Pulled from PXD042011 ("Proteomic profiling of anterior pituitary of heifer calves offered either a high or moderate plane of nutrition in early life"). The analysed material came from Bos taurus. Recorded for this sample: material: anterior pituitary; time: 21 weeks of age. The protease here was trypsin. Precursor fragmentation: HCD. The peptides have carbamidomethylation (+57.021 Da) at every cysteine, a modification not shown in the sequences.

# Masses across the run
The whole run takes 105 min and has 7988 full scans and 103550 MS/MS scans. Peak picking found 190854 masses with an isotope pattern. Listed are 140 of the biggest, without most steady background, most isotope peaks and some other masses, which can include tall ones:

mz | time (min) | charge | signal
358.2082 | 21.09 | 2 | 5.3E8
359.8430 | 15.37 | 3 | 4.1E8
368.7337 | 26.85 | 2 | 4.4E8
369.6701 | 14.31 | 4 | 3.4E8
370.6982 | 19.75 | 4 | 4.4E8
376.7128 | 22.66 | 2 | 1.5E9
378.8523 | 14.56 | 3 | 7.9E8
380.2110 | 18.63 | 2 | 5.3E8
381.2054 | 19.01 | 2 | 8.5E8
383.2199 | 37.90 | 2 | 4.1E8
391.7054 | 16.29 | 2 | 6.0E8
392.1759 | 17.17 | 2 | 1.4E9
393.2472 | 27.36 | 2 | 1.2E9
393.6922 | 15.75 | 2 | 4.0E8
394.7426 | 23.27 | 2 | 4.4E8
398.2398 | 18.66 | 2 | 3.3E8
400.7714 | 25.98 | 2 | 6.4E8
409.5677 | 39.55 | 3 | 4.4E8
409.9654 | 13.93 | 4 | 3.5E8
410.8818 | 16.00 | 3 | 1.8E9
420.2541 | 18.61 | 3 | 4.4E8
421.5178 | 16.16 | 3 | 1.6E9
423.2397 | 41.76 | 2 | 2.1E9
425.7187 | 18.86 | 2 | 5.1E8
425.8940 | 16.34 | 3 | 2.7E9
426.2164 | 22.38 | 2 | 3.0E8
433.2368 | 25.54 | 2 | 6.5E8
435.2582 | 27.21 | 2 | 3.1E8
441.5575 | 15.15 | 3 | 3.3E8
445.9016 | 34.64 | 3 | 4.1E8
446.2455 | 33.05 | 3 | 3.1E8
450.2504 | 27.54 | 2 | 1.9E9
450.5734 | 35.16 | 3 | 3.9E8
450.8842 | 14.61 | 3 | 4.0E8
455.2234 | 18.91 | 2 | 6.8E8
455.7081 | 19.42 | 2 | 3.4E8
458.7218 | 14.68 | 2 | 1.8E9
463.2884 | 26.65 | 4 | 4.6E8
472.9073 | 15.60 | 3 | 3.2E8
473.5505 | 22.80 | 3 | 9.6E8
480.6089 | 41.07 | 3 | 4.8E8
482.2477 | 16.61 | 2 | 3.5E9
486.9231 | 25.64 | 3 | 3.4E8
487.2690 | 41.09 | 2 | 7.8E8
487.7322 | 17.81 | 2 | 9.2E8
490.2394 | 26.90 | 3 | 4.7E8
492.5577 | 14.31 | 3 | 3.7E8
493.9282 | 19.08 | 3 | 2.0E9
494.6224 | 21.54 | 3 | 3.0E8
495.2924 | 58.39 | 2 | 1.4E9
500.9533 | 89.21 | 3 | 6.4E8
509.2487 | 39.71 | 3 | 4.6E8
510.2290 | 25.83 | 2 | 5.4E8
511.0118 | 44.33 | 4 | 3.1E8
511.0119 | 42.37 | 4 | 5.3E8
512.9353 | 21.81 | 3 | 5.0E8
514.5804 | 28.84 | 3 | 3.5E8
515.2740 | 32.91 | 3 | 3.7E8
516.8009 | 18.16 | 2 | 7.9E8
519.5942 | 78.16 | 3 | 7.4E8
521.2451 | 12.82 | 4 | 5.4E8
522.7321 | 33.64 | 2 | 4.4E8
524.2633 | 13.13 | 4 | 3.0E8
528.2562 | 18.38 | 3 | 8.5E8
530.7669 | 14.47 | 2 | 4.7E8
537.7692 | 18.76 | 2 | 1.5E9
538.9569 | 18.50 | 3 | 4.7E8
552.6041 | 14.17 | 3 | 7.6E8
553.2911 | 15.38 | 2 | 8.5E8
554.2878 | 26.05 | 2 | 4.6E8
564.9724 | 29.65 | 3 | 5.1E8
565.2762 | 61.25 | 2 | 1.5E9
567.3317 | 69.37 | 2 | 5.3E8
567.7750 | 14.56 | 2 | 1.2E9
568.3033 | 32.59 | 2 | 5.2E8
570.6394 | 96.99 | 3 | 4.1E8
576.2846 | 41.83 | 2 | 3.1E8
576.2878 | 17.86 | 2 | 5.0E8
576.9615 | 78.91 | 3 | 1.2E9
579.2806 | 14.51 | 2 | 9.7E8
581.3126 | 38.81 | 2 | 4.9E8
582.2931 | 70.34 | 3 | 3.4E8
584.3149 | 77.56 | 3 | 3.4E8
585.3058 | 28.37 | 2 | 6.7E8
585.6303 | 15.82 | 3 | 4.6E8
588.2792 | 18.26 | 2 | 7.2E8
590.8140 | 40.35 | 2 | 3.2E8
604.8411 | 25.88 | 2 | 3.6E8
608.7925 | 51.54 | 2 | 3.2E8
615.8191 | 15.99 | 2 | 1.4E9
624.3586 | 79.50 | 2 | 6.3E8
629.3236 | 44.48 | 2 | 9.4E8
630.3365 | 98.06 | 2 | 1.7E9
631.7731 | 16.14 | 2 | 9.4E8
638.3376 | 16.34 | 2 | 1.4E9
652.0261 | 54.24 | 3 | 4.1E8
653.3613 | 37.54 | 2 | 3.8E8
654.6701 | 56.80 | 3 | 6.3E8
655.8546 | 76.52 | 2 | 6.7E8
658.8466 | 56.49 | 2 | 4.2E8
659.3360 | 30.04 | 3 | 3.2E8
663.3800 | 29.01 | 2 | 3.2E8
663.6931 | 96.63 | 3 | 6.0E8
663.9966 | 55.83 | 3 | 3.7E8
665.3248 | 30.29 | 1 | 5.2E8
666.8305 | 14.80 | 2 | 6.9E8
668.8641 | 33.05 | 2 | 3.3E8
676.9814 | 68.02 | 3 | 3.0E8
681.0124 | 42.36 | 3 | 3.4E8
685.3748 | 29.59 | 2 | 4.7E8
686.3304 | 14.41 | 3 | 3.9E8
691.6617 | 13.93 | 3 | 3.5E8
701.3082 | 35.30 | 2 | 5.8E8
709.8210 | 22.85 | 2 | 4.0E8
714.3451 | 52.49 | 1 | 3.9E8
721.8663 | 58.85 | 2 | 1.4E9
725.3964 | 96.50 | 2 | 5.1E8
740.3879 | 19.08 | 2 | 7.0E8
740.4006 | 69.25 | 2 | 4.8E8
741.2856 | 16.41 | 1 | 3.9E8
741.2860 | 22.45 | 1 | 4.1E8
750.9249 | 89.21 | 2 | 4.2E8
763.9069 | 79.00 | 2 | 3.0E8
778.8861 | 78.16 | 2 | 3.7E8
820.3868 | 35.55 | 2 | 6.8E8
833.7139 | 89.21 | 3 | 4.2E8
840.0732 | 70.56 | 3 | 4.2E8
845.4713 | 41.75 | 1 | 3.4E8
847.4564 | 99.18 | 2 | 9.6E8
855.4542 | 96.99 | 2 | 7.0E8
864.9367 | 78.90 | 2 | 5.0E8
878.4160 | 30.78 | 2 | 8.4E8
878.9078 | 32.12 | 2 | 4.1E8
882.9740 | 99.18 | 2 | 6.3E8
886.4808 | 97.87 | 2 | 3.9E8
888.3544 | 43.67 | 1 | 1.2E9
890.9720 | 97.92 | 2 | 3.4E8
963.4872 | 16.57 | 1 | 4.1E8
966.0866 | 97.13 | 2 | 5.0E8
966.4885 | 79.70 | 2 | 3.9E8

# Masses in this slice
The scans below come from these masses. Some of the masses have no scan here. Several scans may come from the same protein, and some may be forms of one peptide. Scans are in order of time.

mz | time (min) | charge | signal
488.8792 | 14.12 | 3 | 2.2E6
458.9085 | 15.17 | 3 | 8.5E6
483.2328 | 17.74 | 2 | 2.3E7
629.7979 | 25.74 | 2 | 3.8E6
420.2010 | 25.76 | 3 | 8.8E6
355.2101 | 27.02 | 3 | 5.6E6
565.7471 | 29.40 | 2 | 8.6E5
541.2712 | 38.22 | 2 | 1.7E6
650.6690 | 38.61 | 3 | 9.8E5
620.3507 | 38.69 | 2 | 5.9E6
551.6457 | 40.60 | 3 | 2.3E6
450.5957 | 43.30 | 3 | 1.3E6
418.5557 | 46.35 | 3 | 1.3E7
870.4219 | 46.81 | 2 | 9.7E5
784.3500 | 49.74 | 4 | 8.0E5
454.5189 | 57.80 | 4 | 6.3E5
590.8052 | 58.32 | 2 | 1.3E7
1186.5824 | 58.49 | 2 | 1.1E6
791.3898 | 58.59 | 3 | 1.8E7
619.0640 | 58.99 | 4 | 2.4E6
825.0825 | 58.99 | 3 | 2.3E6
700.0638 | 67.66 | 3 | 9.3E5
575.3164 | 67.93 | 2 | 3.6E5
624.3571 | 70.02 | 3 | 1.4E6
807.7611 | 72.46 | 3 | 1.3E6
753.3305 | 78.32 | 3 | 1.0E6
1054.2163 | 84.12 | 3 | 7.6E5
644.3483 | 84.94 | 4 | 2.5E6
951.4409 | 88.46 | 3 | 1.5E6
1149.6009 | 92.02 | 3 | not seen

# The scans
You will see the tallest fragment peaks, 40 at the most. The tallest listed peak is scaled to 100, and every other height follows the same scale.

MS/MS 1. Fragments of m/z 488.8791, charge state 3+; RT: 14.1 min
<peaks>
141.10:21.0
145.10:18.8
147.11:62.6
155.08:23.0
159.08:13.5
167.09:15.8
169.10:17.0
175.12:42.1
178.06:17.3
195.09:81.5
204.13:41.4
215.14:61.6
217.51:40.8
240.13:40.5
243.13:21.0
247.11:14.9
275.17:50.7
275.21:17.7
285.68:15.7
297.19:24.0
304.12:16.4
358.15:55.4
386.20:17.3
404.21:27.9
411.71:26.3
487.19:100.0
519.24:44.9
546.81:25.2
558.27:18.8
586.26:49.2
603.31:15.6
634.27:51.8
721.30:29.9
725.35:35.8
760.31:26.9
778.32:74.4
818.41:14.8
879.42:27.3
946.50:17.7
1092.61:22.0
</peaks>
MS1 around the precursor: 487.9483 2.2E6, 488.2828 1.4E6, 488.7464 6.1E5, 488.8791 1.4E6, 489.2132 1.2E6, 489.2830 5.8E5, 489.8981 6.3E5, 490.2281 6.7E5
Interpreted peaks: 147.11 y1, 159.08 int. TG, 167.09 a2, 195.09 b2, 204.13 y2, 275.17 y3, 358.15 b3, 386.20 y4-18, 404.21 y4, 487.19 b4, 519.24 y5, 558.27 a5, 586.26 b5, 634.27 y6, 721.30 y7, 760.31 y8-18, 778.32 y8
Leading candidate: GHYEVTGSDDEAGK (0.99)

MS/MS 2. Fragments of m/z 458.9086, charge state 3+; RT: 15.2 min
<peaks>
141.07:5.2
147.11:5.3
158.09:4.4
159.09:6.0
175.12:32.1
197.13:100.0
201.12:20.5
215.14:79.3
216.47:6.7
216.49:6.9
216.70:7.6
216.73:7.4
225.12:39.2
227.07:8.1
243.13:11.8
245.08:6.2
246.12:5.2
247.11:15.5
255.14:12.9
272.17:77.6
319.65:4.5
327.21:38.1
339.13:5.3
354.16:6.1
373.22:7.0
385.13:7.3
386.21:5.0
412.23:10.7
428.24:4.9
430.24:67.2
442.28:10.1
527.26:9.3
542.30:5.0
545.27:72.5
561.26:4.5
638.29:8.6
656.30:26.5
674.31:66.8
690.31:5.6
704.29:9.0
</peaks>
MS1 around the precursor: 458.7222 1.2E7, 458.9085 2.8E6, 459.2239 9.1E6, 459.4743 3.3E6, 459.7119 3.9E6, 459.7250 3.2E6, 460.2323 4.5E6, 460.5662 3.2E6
Interpreted peaks: 158.09 y1-17, 175.12 y1, 255.14 y2-17, 272.17 y2, 327.21 y5^2+, 542.30 y9^2+, 704.29 b6-18
Leading candidate: QYDISDPKRPR (0.99)
Probably mixed in: ELEDGTPR (2+), giving 243.13 b2, 373.22 y3, 430.24 y4, 545.27 y5, 674.31 y6

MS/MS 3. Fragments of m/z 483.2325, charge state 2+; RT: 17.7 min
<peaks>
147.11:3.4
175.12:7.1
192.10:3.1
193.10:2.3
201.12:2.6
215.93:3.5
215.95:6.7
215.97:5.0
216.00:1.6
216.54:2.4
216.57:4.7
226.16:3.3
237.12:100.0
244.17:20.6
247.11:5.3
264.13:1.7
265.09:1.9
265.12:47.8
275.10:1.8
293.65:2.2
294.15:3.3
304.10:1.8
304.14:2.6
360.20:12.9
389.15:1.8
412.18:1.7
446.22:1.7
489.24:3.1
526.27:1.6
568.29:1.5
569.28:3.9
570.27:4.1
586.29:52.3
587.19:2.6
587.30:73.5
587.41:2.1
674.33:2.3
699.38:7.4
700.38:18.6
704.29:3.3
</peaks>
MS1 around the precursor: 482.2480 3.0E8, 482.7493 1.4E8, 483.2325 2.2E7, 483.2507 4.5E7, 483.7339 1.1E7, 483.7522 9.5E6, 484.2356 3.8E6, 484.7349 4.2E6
Interpreted peaks: 147.11 y1, 226.16 y2-18, 244.17 y2, 264.13 a2, 275.10 b2-17, 389.15 b3-18, 446.22 y4, 674.33 y6, 704.29 b6-18
Leading candidate: QYDISDPK (0.90)

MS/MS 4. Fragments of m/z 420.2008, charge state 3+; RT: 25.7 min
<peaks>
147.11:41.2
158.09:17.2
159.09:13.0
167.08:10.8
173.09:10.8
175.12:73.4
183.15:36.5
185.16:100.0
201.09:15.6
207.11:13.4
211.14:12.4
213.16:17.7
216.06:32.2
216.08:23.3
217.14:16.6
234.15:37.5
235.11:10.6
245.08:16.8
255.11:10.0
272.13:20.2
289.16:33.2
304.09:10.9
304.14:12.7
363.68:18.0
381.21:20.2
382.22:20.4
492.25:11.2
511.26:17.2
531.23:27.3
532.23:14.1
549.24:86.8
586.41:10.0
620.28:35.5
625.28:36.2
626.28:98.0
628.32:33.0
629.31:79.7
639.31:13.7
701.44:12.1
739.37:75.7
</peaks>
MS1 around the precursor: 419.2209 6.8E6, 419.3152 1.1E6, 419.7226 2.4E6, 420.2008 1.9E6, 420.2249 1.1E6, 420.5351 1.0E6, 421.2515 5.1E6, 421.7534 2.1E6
Interpreted peaks: 158.09 y1-17, 175.12 y1, 272.13 y2-17, 289.16 y2, 492.25 b4, 531.23 y4-18, 549.24 y4, 620.28 y5, 639.31 b5
Leading candidate: FKESFAEMNR (0.99)

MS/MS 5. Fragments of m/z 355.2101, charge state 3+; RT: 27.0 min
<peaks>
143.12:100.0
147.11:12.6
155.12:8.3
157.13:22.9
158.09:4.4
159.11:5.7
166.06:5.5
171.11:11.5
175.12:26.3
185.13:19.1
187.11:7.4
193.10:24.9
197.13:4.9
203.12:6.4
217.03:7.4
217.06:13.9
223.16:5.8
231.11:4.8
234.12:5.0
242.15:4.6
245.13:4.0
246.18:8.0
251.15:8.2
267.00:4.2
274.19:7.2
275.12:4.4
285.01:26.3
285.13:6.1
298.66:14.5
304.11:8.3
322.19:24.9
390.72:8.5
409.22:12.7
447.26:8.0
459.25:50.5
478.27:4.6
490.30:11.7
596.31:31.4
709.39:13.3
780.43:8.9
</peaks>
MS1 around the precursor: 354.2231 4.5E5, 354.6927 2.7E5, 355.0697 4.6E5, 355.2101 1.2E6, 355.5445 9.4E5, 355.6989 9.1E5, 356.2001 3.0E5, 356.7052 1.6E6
Interpreted peaks: 143.12 a2, 157.13 int. IA-28, 158.09 y1-17, 171.11 b2, 175.12 y1, 185.13 int. IA, 223.16 int. LH-28, 251.15 int. LH, 275.12 int. HH, 285.13 int. HF, 298.66 y4^2+, 322.19 y2, 390.72 y6^2+, 447.26 y7^2+, 459.25 y3, 596.31 y4, 709.39 y5, 780.43 y6
Leading candidate: GIIALHHFR (0.99)

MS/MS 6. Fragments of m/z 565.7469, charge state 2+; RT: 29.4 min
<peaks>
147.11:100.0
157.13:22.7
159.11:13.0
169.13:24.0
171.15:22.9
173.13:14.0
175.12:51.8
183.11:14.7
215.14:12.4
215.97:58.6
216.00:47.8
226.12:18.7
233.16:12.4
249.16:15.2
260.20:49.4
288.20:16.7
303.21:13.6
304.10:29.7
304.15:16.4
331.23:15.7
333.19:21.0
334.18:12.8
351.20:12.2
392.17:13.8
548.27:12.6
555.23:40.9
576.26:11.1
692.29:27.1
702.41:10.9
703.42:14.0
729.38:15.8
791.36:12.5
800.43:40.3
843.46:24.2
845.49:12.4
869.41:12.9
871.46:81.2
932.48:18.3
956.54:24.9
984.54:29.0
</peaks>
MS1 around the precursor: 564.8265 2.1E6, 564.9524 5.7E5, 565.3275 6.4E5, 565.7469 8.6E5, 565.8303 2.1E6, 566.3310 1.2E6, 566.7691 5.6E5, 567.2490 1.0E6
Interpreted peaks: 175.12 y1, 392.17 y3, 555.23 y4, 576.26 b5, 692.29 y5, 791.36 y6
Leading candidate: (pyro)-QMPVHYGCR (0.99)

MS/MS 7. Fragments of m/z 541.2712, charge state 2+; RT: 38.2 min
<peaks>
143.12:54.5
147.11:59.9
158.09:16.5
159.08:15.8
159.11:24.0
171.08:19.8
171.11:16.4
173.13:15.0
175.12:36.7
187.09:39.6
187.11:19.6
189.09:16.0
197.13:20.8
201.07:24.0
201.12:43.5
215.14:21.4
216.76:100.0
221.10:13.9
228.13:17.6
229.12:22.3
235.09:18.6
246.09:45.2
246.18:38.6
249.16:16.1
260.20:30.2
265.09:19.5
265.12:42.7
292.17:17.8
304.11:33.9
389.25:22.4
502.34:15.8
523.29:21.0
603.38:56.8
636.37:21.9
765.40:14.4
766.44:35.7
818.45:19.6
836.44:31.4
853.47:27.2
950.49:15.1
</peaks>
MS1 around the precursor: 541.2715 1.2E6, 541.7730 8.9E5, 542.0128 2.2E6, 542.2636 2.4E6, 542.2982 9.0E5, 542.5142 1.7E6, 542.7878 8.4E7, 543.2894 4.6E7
Interpreted peaks: 246.09 b2, 246.18 y2, 523.29 y4, 636.37 y5, 765.40 y6, 818.45 y7-18, 836.44 y7, 950.49 y8
Leading candidate: MNAELNYKV (0.99)

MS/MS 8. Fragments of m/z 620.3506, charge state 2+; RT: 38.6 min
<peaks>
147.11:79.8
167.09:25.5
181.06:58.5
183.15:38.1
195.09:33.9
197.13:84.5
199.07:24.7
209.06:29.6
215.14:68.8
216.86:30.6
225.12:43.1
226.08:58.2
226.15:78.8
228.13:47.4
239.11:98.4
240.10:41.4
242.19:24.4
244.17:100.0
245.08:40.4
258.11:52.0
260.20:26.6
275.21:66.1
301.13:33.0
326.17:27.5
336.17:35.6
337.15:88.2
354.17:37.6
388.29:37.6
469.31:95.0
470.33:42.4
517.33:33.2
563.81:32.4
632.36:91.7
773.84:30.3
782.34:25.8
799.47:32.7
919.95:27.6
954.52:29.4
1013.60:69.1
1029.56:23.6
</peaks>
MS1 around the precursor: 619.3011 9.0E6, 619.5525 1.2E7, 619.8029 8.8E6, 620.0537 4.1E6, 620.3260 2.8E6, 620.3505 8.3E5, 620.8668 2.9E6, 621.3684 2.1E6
Interpreted peaks: 147.11 y1, 183.15 a2, 242.19 y2-18, 260.20 y2, 563.81 y11^2+, 1029.56 y10
Leading candidate: LPTGQISGPEIK (0.90)

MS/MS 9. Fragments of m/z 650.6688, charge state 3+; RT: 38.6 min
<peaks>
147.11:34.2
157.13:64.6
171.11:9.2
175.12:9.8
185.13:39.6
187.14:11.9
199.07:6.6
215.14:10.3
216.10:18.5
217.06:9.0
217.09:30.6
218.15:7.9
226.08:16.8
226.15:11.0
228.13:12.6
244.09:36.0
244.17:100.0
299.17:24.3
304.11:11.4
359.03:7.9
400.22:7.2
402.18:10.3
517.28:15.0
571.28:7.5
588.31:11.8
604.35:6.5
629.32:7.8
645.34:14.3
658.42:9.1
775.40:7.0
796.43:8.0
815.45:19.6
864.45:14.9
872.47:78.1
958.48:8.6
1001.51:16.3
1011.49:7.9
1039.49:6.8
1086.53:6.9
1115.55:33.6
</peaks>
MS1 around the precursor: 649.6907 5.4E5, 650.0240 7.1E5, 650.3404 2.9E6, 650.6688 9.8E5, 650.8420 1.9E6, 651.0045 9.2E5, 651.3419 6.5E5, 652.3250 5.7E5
Interpreted peaks: 147.11 y1, 187.14 a2, 215.14 b2, 218.15 y2, 571.28 y5-17, 588.31 y5, 864.45 y7, 958.48 b8, 1086.53 b9
Leading candidate: LTEDRETLQYLQQNAK (0.90)

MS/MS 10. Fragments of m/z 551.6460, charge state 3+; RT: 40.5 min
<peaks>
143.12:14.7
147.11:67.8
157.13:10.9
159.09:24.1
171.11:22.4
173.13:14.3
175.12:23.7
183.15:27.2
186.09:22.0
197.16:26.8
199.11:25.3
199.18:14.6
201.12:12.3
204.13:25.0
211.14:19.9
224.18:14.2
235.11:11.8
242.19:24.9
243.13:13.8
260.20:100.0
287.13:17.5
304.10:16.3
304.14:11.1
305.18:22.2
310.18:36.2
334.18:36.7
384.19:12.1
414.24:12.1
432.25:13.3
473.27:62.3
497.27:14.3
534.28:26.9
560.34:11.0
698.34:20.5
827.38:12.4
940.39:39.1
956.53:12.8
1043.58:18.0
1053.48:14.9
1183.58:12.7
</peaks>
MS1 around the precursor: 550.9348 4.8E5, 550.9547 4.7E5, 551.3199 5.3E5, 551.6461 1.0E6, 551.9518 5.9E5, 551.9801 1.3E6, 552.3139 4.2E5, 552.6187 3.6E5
Interpreted peaks: 147.11 y1, 183.15 a2, 211.14 b2, 242.19 y2-18, 260.20 y2, 287.13 int. TGQ, 384.19 int. PTGQ, 414.24 y4-18, 432.25 y4, 497.27 b5, 560.34 y5, 1043.58 y10
Leading candidate: LPTGQISGPEIKGDLK (0.99)

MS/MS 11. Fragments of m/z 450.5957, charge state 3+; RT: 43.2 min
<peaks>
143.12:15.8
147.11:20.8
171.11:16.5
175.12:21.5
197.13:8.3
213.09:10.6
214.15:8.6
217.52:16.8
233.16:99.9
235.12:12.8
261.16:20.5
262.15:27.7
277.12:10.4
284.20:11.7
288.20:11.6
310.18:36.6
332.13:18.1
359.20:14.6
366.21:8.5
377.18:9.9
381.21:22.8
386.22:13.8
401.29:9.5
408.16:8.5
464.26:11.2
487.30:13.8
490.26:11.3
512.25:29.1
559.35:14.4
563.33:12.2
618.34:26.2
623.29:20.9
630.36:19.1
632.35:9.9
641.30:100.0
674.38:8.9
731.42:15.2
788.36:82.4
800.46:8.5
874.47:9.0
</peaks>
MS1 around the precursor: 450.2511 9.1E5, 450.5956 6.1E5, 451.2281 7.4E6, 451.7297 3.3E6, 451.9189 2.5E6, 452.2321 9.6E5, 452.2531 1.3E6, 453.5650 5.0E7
Interpreted peaks: 175.12 y1, 288.20 y2, 401.29 y3, 632.35 y5, 874.47 y7
Leading candidate: KLPHELCALIR (0.90)
Probably mixed in: LFEMAYK (2+), giving 147.11 y1, 261.16 b2, 310.18 y2, 381.21 y3, 512.25 y4, 641.30 y5, 788.36 y6

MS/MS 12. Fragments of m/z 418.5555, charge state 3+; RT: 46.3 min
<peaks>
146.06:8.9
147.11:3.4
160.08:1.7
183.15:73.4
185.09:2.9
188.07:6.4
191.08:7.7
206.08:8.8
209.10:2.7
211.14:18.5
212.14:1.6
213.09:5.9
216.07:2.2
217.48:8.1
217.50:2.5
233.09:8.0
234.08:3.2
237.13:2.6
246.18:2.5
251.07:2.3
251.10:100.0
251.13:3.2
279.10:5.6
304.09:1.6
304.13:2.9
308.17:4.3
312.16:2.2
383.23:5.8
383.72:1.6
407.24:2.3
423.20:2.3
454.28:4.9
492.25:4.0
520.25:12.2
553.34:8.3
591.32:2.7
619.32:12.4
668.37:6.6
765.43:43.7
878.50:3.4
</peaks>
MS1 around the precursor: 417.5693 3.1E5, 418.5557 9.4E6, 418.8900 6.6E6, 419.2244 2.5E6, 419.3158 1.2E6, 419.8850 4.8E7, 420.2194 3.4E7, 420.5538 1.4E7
Interpreted peaks: 147.11 y1, 183.15 int. PL-28, 185.09 int. PD-28, 209.10 int. AH, 211.14 int. PL, 213.09 int. PD, 237.13 int. HV, 246.18 y2, 251.10 a2, 279.10 b2, 308.17 int. VAH, 312.16 int. PDV, 407.24 int. VAHV, 454.28 y4, 520.25 int. PDVAH, 553.34 y5, 619.32 int. PDVAHV, 668.37 y6, 765.43 y7, 878.50 y8
Leading candidate: DYPLPDVAHVK (0.99)

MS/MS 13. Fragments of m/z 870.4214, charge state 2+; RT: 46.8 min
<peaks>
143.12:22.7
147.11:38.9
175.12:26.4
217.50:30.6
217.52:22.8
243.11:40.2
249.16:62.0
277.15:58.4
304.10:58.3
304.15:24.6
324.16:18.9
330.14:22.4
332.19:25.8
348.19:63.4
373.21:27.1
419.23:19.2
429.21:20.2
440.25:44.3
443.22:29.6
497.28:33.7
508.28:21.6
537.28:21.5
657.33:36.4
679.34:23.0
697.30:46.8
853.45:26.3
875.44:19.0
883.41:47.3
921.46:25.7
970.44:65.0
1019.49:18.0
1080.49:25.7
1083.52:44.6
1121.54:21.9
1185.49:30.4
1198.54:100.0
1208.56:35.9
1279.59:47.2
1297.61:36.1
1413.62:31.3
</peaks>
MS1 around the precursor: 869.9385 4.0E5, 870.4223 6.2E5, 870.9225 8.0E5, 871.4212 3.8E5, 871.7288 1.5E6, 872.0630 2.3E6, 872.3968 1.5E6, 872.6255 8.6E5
Interpreted peaks: 175.12 y1, 330.14 int. SNQ, 429.21 int. SNQV, 443.22 b4, 537.28 y4, 657.33 b6, 697.30 y5, 883.41 y7, 970.44 y8, 1083.52 y9, 1198.54 y10, 1279.59 y11-18, 1297.61 y11
Leading candidate: ISNQVDLSSVCAQYR (0.99)

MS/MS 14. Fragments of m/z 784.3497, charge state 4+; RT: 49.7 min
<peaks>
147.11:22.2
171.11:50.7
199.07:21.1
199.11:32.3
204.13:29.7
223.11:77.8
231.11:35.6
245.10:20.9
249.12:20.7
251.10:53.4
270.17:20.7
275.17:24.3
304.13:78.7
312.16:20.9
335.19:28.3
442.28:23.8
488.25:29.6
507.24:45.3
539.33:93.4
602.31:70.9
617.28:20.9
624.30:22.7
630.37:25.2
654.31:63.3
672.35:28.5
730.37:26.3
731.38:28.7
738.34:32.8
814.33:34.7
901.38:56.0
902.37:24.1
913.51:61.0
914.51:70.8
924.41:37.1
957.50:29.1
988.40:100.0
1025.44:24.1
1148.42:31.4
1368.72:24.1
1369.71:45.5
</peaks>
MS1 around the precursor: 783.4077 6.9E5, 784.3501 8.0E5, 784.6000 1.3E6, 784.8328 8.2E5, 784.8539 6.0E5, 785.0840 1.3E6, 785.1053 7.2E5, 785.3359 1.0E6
Interpreted peaks: 147.11 y1, 335.19 y3, 507.24 y5, 654.31 y6, 814.33 y7, 901.38 y8, 988.40 y9, 1148.42 y10
Leading candidate: LPM(ox)PNLKDELHHSGWNTCSSCFGDSTK (0.90)

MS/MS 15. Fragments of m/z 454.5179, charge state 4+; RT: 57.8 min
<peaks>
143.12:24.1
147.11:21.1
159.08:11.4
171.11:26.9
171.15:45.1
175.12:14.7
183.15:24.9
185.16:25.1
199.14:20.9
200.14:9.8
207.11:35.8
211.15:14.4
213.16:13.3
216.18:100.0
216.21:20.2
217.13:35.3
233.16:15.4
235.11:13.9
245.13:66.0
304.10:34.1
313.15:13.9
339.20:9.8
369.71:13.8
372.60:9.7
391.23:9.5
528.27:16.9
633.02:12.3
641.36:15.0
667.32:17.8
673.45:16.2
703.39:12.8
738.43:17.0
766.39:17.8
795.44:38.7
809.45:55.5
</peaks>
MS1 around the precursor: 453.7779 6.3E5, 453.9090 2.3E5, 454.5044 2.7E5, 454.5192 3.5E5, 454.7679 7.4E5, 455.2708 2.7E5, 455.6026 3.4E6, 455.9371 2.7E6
Interpreted peaks: no ion series assigned
Leading candidate: not identified

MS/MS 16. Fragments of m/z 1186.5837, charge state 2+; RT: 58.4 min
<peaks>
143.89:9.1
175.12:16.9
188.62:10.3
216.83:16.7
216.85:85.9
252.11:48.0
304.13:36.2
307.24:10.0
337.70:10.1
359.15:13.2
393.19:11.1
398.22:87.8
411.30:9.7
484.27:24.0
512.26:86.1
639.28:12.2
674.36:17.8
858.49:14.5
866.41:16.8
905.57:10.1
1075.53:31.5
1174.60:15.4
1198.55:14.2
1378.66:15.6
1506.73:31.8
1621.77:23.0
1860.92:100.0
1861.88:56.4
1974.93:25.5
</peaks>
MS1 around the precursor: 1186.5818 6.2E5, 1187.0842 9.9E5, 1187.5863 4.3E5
Interpreted peaks: 175.12 y1, 252.11 int. HN, 398.22 b3, 484.27 a4, 512.26 b4, 674.36 y6, 858.49 y8, 866.41 b8, 1075.53 y10, 1174.60 y11, 1198.55 b11, 1506.73 y14, 1621.77 y15, 1860.92 y18, 1974.93 y19
Leading candidate: FLHNPAADQGFVGCALGSNIQR (0.90)

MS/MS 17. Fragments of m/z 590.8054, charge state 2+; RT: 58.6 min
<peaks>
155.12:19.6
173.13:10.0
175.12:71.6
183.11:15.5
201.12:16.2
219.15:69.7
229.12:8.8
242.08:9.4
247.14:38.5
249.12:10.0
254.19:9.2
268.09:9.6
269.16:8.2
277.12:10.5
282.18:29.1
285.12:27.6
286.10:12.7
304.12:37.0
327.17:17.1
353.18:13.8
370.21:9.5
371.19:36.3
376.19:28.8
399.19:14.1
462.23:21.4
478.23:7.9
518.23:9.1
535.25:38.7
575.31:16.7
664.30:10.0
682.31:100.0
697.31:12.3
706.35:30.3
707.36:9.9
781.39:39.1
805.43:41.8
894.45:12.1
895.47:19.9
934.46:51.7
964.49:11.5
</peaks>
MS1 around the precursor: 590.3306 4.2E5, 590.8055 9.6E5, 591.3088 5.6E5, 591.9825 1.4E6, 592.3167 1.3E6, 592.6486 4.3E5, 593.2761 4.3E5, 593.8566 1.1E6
Interpreted peaks: 175.12 y1, 219.15 a2, 247.14 b2, 376.19 b3, 462.23 y4, 575.31 y5, 706.35 y6, 805.43 y7, 934.46 y8
Leading candidate: VFEVMLATDR (0.99)

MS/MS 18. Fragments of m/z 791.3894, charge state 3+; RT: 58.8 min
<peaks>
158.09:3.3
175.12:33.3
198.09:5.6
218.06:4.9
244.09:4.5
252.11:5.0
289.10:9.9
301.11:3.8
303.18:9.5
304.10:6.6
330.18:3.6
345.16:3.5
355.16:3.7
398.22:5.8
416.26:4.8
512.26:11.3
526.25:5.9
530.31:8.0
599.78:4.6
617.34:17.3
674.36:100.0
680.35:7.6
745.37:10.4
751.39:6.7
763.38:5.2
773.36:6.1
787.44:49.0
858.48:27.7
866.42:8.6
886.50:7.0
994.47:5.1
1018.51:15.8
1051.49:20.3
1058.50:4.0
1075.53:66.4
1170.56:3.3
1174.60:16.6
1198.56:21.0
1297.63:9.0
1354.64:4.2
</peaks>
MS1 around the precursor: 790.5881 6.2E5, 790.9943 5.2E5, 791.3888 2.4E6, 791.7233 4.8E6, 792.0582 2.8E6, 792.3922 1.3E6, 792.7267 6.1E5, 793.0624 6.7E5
The same neutral mass as scan 16, at another charge and at about the same time. Shared peaks include that scan's b4, b8, b11, y1, y6, y8, y10 and y11.
Interpreted peaks: 158.09 y1-17, 175.12 y1, 218.06 int. GC, 244.09 int. DQ, 252.11 int. HN, 289.10 int. GCA, 301.11 int. DQG, 303.18 y2, 345.16 int. CAL, 355.16 int. PAAD, 398.22 b3, 416.26 y3, 512.26 b4, 526.25 b10^2+, 530.31 y4, 599.78 b11^2+, 617.34 y5, 674.36 y6, 680.35 b6, 745.37 y14-17^2+, 751.39 b7, 787.44 y7, 858.48 y8, 866.42 b8, 994.47 b9, 1018.51 y9, 1051.49 b10, 1058.50 y10-17, 1075.53 y10, 1170.56 a11, 1174.60 y11, 1198.56 b11, 1297.63 b12
Leading candidate: FLHNPAADQGFVGCALGSNIQR (0.99)

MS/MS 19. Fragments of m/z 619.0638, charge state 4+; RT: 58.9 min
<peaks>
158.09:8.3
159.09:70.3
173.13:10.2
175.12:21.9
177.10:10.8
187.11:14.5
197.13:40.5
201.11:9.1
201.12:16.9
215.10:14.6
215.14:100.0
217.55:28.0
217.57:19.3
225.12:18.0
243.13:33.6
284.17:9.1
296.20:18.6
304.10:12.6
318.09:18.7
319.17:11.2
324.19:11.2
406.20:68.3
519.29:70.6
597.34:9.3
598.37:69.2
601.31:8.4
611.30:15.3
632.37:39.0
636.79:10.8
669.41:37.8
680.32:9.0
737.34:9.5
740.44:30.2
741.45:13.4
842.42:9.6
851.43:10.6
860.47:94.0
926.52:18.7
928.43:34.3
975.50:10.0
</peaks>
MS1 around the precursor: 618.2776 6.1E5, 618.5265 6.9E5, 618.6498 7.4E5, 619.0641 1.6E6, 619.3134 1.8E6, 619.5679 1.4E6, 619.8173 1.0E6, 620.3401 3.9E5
Interpreted peaks: 158.09 y1-17, 173.13 int. SI-28, 175.12 y1, 187.11 int. VD-28, 201.12 int. SI, 215.10 int. VD, 215.14 a2, 225.12 b2-18, 243.13 b2, 318.09 int. DDS, 319.17 y3, 324.19 b3-18, 406.20 y4, 519.29 y5, 632.37 y6, 851.43 y15^2+, 860.47 y8, 975.50 y9
Leading candidate: ELVDDSINNVRKDDPMLLSSGR (0.90)

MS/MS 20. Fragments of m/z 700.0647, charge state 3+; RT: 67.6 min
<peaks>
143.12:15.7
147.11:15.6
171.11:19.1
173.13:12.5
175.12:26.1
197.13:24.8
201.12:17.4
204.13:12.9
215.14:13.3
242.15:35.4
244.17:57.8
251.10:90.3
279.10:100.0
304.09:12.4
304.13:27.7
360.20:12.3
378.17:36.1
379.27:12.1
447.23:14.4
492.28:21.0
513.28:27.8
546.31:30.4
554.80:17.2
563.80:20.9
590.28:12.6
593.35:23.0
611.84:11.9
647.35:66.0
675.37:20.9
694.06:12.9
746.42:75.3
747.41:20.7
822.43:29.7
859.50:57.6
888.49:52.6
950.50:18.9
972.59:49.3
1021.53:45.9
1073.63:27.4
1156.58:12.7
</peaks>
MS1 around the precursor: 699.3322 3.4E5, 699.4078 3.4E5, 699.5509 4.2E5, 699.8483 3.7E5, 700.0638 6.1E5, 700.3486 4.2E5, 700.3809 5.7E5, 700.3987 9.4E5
Interpreted peaks: 173.13 int. LS-28, 175.12 y1, 197.13 int. TL-18, 201.12 int. LS, 215.14 int. TL, 360.20 y3, 447.23 y4, 513.28 b9^2+, 546.31 y5, 554.80 b10-18^2+, 563.80 b10^2+, 647.35 y6, 694.06 p-18^3+, 746.42 y7, 859.50 y8, 888.49 b8, 972.59 y9, 1073.63 y10
Leading candidate: RLSVVFGEHTLLVTVSGQR (0.99)

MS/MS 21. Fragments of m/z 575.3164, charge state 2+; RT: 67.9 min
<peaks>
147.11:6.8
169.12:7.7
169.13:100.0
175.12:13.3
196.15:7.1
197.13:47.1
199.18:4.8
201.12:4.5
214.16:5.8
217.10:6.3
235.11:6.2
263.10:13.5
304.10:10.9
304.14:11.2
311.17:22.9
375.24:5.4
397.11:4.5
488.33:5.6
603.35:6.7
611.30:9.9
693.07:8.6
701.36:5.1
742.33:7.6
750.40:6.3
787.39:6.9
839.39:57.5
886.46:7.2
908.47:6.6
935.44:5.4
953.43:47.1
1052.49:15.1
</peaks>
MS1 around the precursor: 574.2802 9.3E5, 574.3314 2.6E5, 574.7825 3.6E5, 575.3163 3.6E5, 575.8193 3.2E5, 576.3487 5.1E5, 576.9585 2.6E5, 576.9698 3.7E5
Interpreted peaks: 175.12 y1, 214.16 a2, 311.17 b3-18, 375.24 y3, 488.33 y4, 603.35 y5, 750.40 y6, 908.47 y8
Leading candidate: QLSAFDISLR (0.99)

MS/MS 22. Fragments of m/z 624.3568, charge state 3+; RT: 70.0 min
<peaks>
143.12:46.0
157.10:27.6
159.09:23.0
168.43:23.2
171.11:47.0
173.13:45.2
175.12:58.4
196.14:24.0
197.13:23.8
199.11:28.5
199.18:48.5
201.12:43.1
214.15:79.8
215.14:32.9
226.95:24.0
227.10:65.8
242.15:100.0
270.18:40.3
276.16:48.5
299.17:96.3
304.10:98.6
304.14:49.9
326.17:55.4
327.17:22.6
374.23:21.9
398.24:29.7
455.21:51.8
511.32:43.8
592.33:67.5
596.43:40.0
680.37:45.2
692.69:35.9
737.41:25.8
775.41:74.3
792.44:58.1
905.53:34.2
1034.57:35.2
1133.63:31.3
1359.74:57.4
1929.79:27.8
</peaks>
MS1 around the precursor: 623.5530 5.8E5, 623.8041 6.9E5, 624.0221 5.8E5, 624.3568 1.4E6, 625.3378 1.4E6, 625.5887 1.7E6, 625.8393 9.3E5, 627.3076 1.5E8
Interpreted peaks: 157.10 b2, 270.18 b3, 276.16 y2, 299.17 int. GIQ, 326.17 int. PEV, 398.24 b4, 455.21 int. PEVE, 511.32 b5, 592.33 y5, 680.37 y12^2+, 737.41 b7, 775.41 y7-17, 792.44 y7, 905.53 y8, 1034.57 y9, 1133.63 y10, 1359.74 y12
Leading candidate: VGIQLPEVELTVSTKKE with an M+1 precursor (0.99)

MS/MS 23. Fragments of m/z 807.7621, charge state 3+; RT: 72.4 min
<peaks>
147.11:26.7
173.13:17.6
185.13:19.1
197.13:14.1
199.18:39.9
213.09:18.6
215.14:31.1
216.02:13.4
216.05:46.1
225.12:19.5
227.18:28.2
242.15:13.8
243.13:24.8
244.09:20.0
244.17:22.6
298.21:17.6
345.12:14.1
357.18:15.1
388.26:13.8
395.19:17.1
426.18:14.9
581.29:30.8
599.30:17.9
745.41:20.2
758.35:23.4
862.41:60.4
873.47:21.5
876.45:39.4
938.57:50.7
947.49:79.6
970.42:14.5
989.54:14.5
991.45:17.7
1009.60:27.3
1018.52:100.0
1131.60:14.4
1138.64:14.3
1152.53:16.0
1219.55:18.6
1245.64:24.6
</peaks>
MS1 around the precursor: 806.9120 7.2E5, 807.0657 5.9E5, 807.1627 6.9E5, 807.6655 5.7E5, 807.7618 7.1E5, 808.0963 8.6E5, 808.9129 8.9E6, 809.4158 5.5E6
Interpreted peaks: 147.11 y1, 244.09 int. EGG, 244.17 y2, 345.12 b3, 357.18 int. EGGI, 426.18 b4-18, 758.35 b8, 938.57 y9, 970.42 b10, 989.54 y20^2+, 1009.60 y10, 1138.64 y11, 1152.53 b12-18
Leading candidate: CPSVSVGAPDLSLEAPEGGIKLPK (0.90)

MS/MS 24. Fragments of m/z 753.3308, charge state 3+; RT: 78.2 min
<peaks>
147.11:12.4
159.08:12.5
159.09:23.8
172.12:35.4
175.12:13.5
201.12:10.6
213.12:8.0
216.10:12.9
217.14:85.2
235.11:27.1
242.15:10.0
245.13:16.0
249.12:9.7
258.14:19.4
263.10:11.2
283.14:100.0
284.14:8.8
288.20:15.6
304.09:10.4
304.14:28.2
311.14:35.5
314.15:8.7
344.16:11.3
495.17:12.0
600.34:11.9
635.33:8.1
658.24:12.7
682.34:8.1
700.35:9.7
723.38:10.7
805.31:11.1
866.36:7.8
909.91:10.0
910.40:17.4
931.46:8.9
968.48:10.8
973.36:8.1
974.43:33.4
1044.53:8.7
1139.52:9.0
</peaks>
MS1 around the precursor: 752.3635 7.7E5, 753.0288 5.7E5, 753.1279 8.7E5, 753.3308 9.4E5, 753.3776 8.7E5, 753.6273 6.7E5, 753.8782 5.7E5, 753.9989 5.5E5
Interpreted peaks: 159.09 immonium W, 175.12 y1, 283.14 a2, 311.14 b2, 495.17 y3, 658.24 y4, 805.31 y5, 909.91 y13^2+, 974.43 y14^2+, 1139.52 b9
Leading candidate: YFESVLDREWQFYCCR (0.90)

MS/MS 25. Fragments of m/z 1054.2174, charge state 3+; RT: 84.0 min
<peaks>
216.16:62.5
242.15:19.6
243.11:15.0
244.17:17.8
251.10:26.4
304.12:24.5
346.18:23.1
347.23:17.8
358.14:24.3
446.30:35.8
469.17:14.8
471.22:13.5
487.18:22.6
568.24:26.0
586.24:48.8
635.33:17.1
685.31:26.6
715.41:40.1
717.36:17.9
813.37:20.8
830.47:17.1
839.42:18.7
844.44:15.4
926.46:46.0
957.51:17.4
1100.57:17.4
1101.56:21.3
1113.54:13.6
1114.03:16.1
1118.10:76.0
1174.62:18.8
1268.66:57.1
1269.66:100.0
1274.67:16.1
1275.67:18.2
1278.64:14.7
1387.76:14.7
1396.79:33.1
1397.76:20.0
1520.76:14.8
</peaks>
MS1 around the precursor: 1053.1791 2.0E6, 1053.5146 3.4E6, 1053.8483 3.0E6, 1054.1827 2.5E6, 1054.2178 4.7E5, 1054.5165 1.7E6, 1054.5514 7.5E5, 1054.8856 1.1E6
Interpreted peaks: 243.11 int. GGGA, 347.23 y3, 446.30 y4, 568.24 b7-18, 586.24 b7, 685.31 b8, 715.41 y7, 813.37 b9, 844.44 y8, 926.46 b10, 957.51 y9, 1118.10 y22^2+, 1174.62 y23^2+, 1396.79 y13
Leading candidate: VDGGGAEVQLPSLEGGLNAPDVKLEGPDVSLK (0.90)

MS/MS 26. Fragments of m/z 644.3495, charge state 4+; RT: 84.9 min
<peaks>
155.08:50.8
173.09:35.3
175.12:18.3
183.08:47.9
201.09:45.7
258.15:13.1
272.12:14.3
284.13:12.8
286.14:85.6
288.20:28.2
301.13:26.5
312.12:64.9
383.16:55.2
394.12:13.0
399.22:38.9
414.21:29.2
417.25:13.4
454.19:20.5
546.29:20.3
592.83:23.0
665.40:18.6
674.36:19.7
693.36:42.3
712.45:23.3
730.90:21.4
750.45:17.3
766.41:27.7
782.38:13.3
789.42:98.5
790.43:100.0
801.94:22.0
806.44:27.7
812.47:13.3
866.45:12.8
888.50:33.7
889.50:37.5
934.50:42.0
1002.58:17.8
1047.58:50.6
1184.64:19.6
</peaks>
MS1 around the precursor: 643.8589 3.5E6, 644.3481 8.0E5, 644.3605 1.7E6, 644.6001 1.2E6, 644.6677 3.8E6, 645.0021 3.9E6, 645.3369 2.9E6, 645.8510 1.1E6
Interpreted peaks: 712.45 y6, 750.45 b7, 801.94 b14^2+, 866.45 b15^2+
Leading candidate: LKPNPSLIFSDVYQEMPAQLRK (0.60)
Probably mixed in: EAEAAIYHLQLFEELR (3+), giving 175.12 y1, 201.09 b2, 288.20 y2, 417.25 y3, 546.29 y4, 693.36 y5, 806.44 y6, 934.50 y7, 1047.58 y8, 1184.64 y9

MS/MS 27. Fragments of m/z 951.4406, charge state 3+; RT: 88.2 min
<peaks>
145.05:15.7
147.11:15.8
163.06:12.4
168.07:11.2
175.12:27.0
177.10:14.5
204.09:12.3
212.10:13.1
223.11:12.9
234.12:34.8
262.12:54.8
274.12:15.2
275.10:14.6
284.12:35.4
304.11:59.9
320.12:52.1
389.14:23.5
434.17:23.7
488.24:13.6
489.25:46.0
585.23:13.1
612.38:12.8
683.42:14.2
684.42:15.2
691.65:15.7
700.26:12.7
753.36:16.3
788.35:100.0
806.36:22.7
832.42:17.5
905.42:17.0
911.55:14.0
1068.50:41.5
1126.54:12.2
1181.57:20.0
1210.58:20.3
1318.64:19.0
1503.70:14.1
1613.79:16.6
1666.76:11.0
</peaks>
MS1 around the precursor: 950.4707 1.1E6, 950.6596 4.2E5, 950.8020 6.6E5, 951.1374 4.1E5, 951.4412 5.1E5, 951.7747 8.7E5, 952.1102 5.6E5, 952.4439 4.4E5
Interpreted peaks: 175.12 y1, 212.10 int. NP, 234.12 int. FN-28, 262.12 int. FN, 284.12 int. PAD, 320.12 b3, 434.17 b4, 489.25 y3, 585.23 b6-17, 700.26 b7-17, 788.35 y5-18, 806.36 y5, 905.42 y6, 1068.50 y7, 1181.57 y8, 1318.64 y9, 1503.70 y11, 1666.76 y12
Leading candidate: DGFNPADVEAGLYGQHLYVW(ox)DWQR (0.40)

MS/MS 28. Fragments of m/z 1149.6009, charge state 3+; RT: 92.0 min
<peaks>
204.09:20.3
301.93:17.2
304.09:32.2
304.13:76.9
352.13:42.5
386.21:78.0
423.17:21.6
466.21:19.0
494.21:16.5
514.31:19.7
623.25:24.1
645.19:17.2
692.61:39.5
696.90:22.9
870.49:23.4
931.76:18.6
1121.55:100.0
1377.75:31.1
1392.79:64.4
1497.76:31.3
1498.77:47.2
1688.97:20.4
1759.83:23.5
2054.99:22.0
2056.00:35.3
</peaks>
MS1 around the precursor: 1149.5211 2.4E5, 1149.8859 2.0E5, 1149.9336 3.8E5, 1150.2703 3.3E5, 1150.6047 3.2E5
Interpreted peaks: 352.13 b3, 386.21 y4, 423.17 b4, 466.21 a5, 494.21 b5, 514.31 y5, 623.25 b6, 696.90 y13^2+, 870.49 y8, 1392.79 y13, 1759.83 b18, 2054.99 b21, 2056.00 b21 13C
Leading candidate: MGYAAEAPYDAIHVGAAAPVVPQALIDQLKPGGR (0.90)

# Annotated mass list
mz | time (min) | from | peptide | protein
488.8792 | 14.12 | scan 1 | GHYEVTGSDDEAGK | AHNAK
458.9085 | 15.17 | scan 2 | QYDISDPKRPR | SELENBP1
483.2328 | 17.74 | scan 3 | QYDISDPK | SELENBP1
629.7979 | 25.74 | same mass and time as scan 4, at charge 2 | FKESFAEMNR | COX4I1
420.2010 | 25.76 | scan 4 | FKESFAEMNR | COX4I1
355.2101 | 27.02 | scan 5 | GIIALHHFR | DMAC2L
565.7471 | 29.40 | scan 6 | (pyro)-QMPVHYGCR | BCKDHA
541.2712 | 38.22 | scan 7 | MNAELNYKV | GLTP
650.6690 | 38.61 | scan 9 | LTEDRETLQYLQQNAK | TUBGCP2
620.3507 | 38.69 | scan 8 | LPTGQISGPEIK | AHNAK
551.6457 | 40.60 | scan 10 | LPTGQISGPEIKGDLK | AHNAK
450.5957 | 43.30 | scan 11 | KLPHELCALIR | PMPCA
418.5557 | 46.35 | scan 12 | DYPLPDVAHVK | COX4I1
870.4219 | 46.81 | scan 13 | ISNQVDLSSVCAQYR | NUP155
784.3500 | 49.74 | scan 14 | LPM(ox)PNLKDELHHSGWNTCSSCFGDSTK | SELENBP1
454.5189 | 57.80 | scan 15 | no label | -
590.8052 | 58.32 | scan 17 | VFEVMLATDR | PCMT1
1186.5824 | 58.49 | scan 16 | FLHNPAADQGFVGCALGSNIQR | SELENBP1
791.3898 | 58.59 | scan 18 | FLHNPAADQGFVGCALGSNIQR | SELENBP1
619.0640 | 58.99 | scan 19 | ELVDDSINNVRKDDPMLLSSGR | PCMT1
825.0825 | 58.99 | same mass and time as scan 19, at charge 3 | ELVDDSINNVRKDDPMLLSSGR | PCMT1
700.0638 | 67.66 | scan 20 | RLSVVFGEHTLLVTVSGQR | LAMTOR4
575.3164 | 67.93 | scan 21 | QLSAFDISLR | INPPL1
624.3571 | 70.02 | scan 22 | VGIQLPEVELTVSTKKE with an M+1 precursor | AHNAK
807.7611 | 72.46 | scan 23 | CPSVSVGAPDLSLEAPEGGIKLPK | AHNAK
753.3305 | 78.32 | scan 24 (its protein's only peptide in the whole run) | YFESVLDREWQFYCCR | DPT (rests on one peptide)
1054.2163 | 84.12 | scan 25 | VDGGGAEVQLPSLEGGLNAPDVKLEGPDVSLK | AHNAK
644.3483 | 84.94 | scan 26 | LKPNPSLIFSDVYQEMPAQLRK (uncertain) | BCKDHA, if the peptide is right
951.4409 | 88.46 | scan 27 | DGFNPADVEAGLYGQHLYVW(ox)DWQR (only a guess) | SELENBP1, if the peptide is right
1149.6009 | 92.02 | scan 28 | MGYAAEAPYDAIHVGAAAPVVPQALIDQLKPGGR | PCMT1

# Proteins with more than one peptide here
- Scans 1, 8, 10, 22, 23 and 25: 6 peptides of AHNAK nucleoprotein (AHNAK, A0A3Q1NE82). These scans cover residues 4992-5023, 5124-5147, 5263-5278, 5584-5597 and 5624-5640 of its 5640 residues.
- Scans 2, 3, 14, 16 and 18: 4 peptides of Methanethiol oxidase (SELENBP1, Q2KJ32). These scans cover residues 63-89, 255-276 and 334-344 of its 472 residues. Scan 27 may belong here too.
- Scans 4 and 12: 2 peptides of Cytochrome c oxidase subunit 4 isoform 1, mitochondrial (COX4I1, P00423). These scans cover residues 43-53 and 86-95 of its 169 residues.
- Scans 17, 19 and 28: 3 peptides of Protein-L-isoaspartate(D-aspartate) O-methyltransferase (PCMT1, P15246). These scans cover residues 28-37, 114-135 and 145-178 of its 227 residues.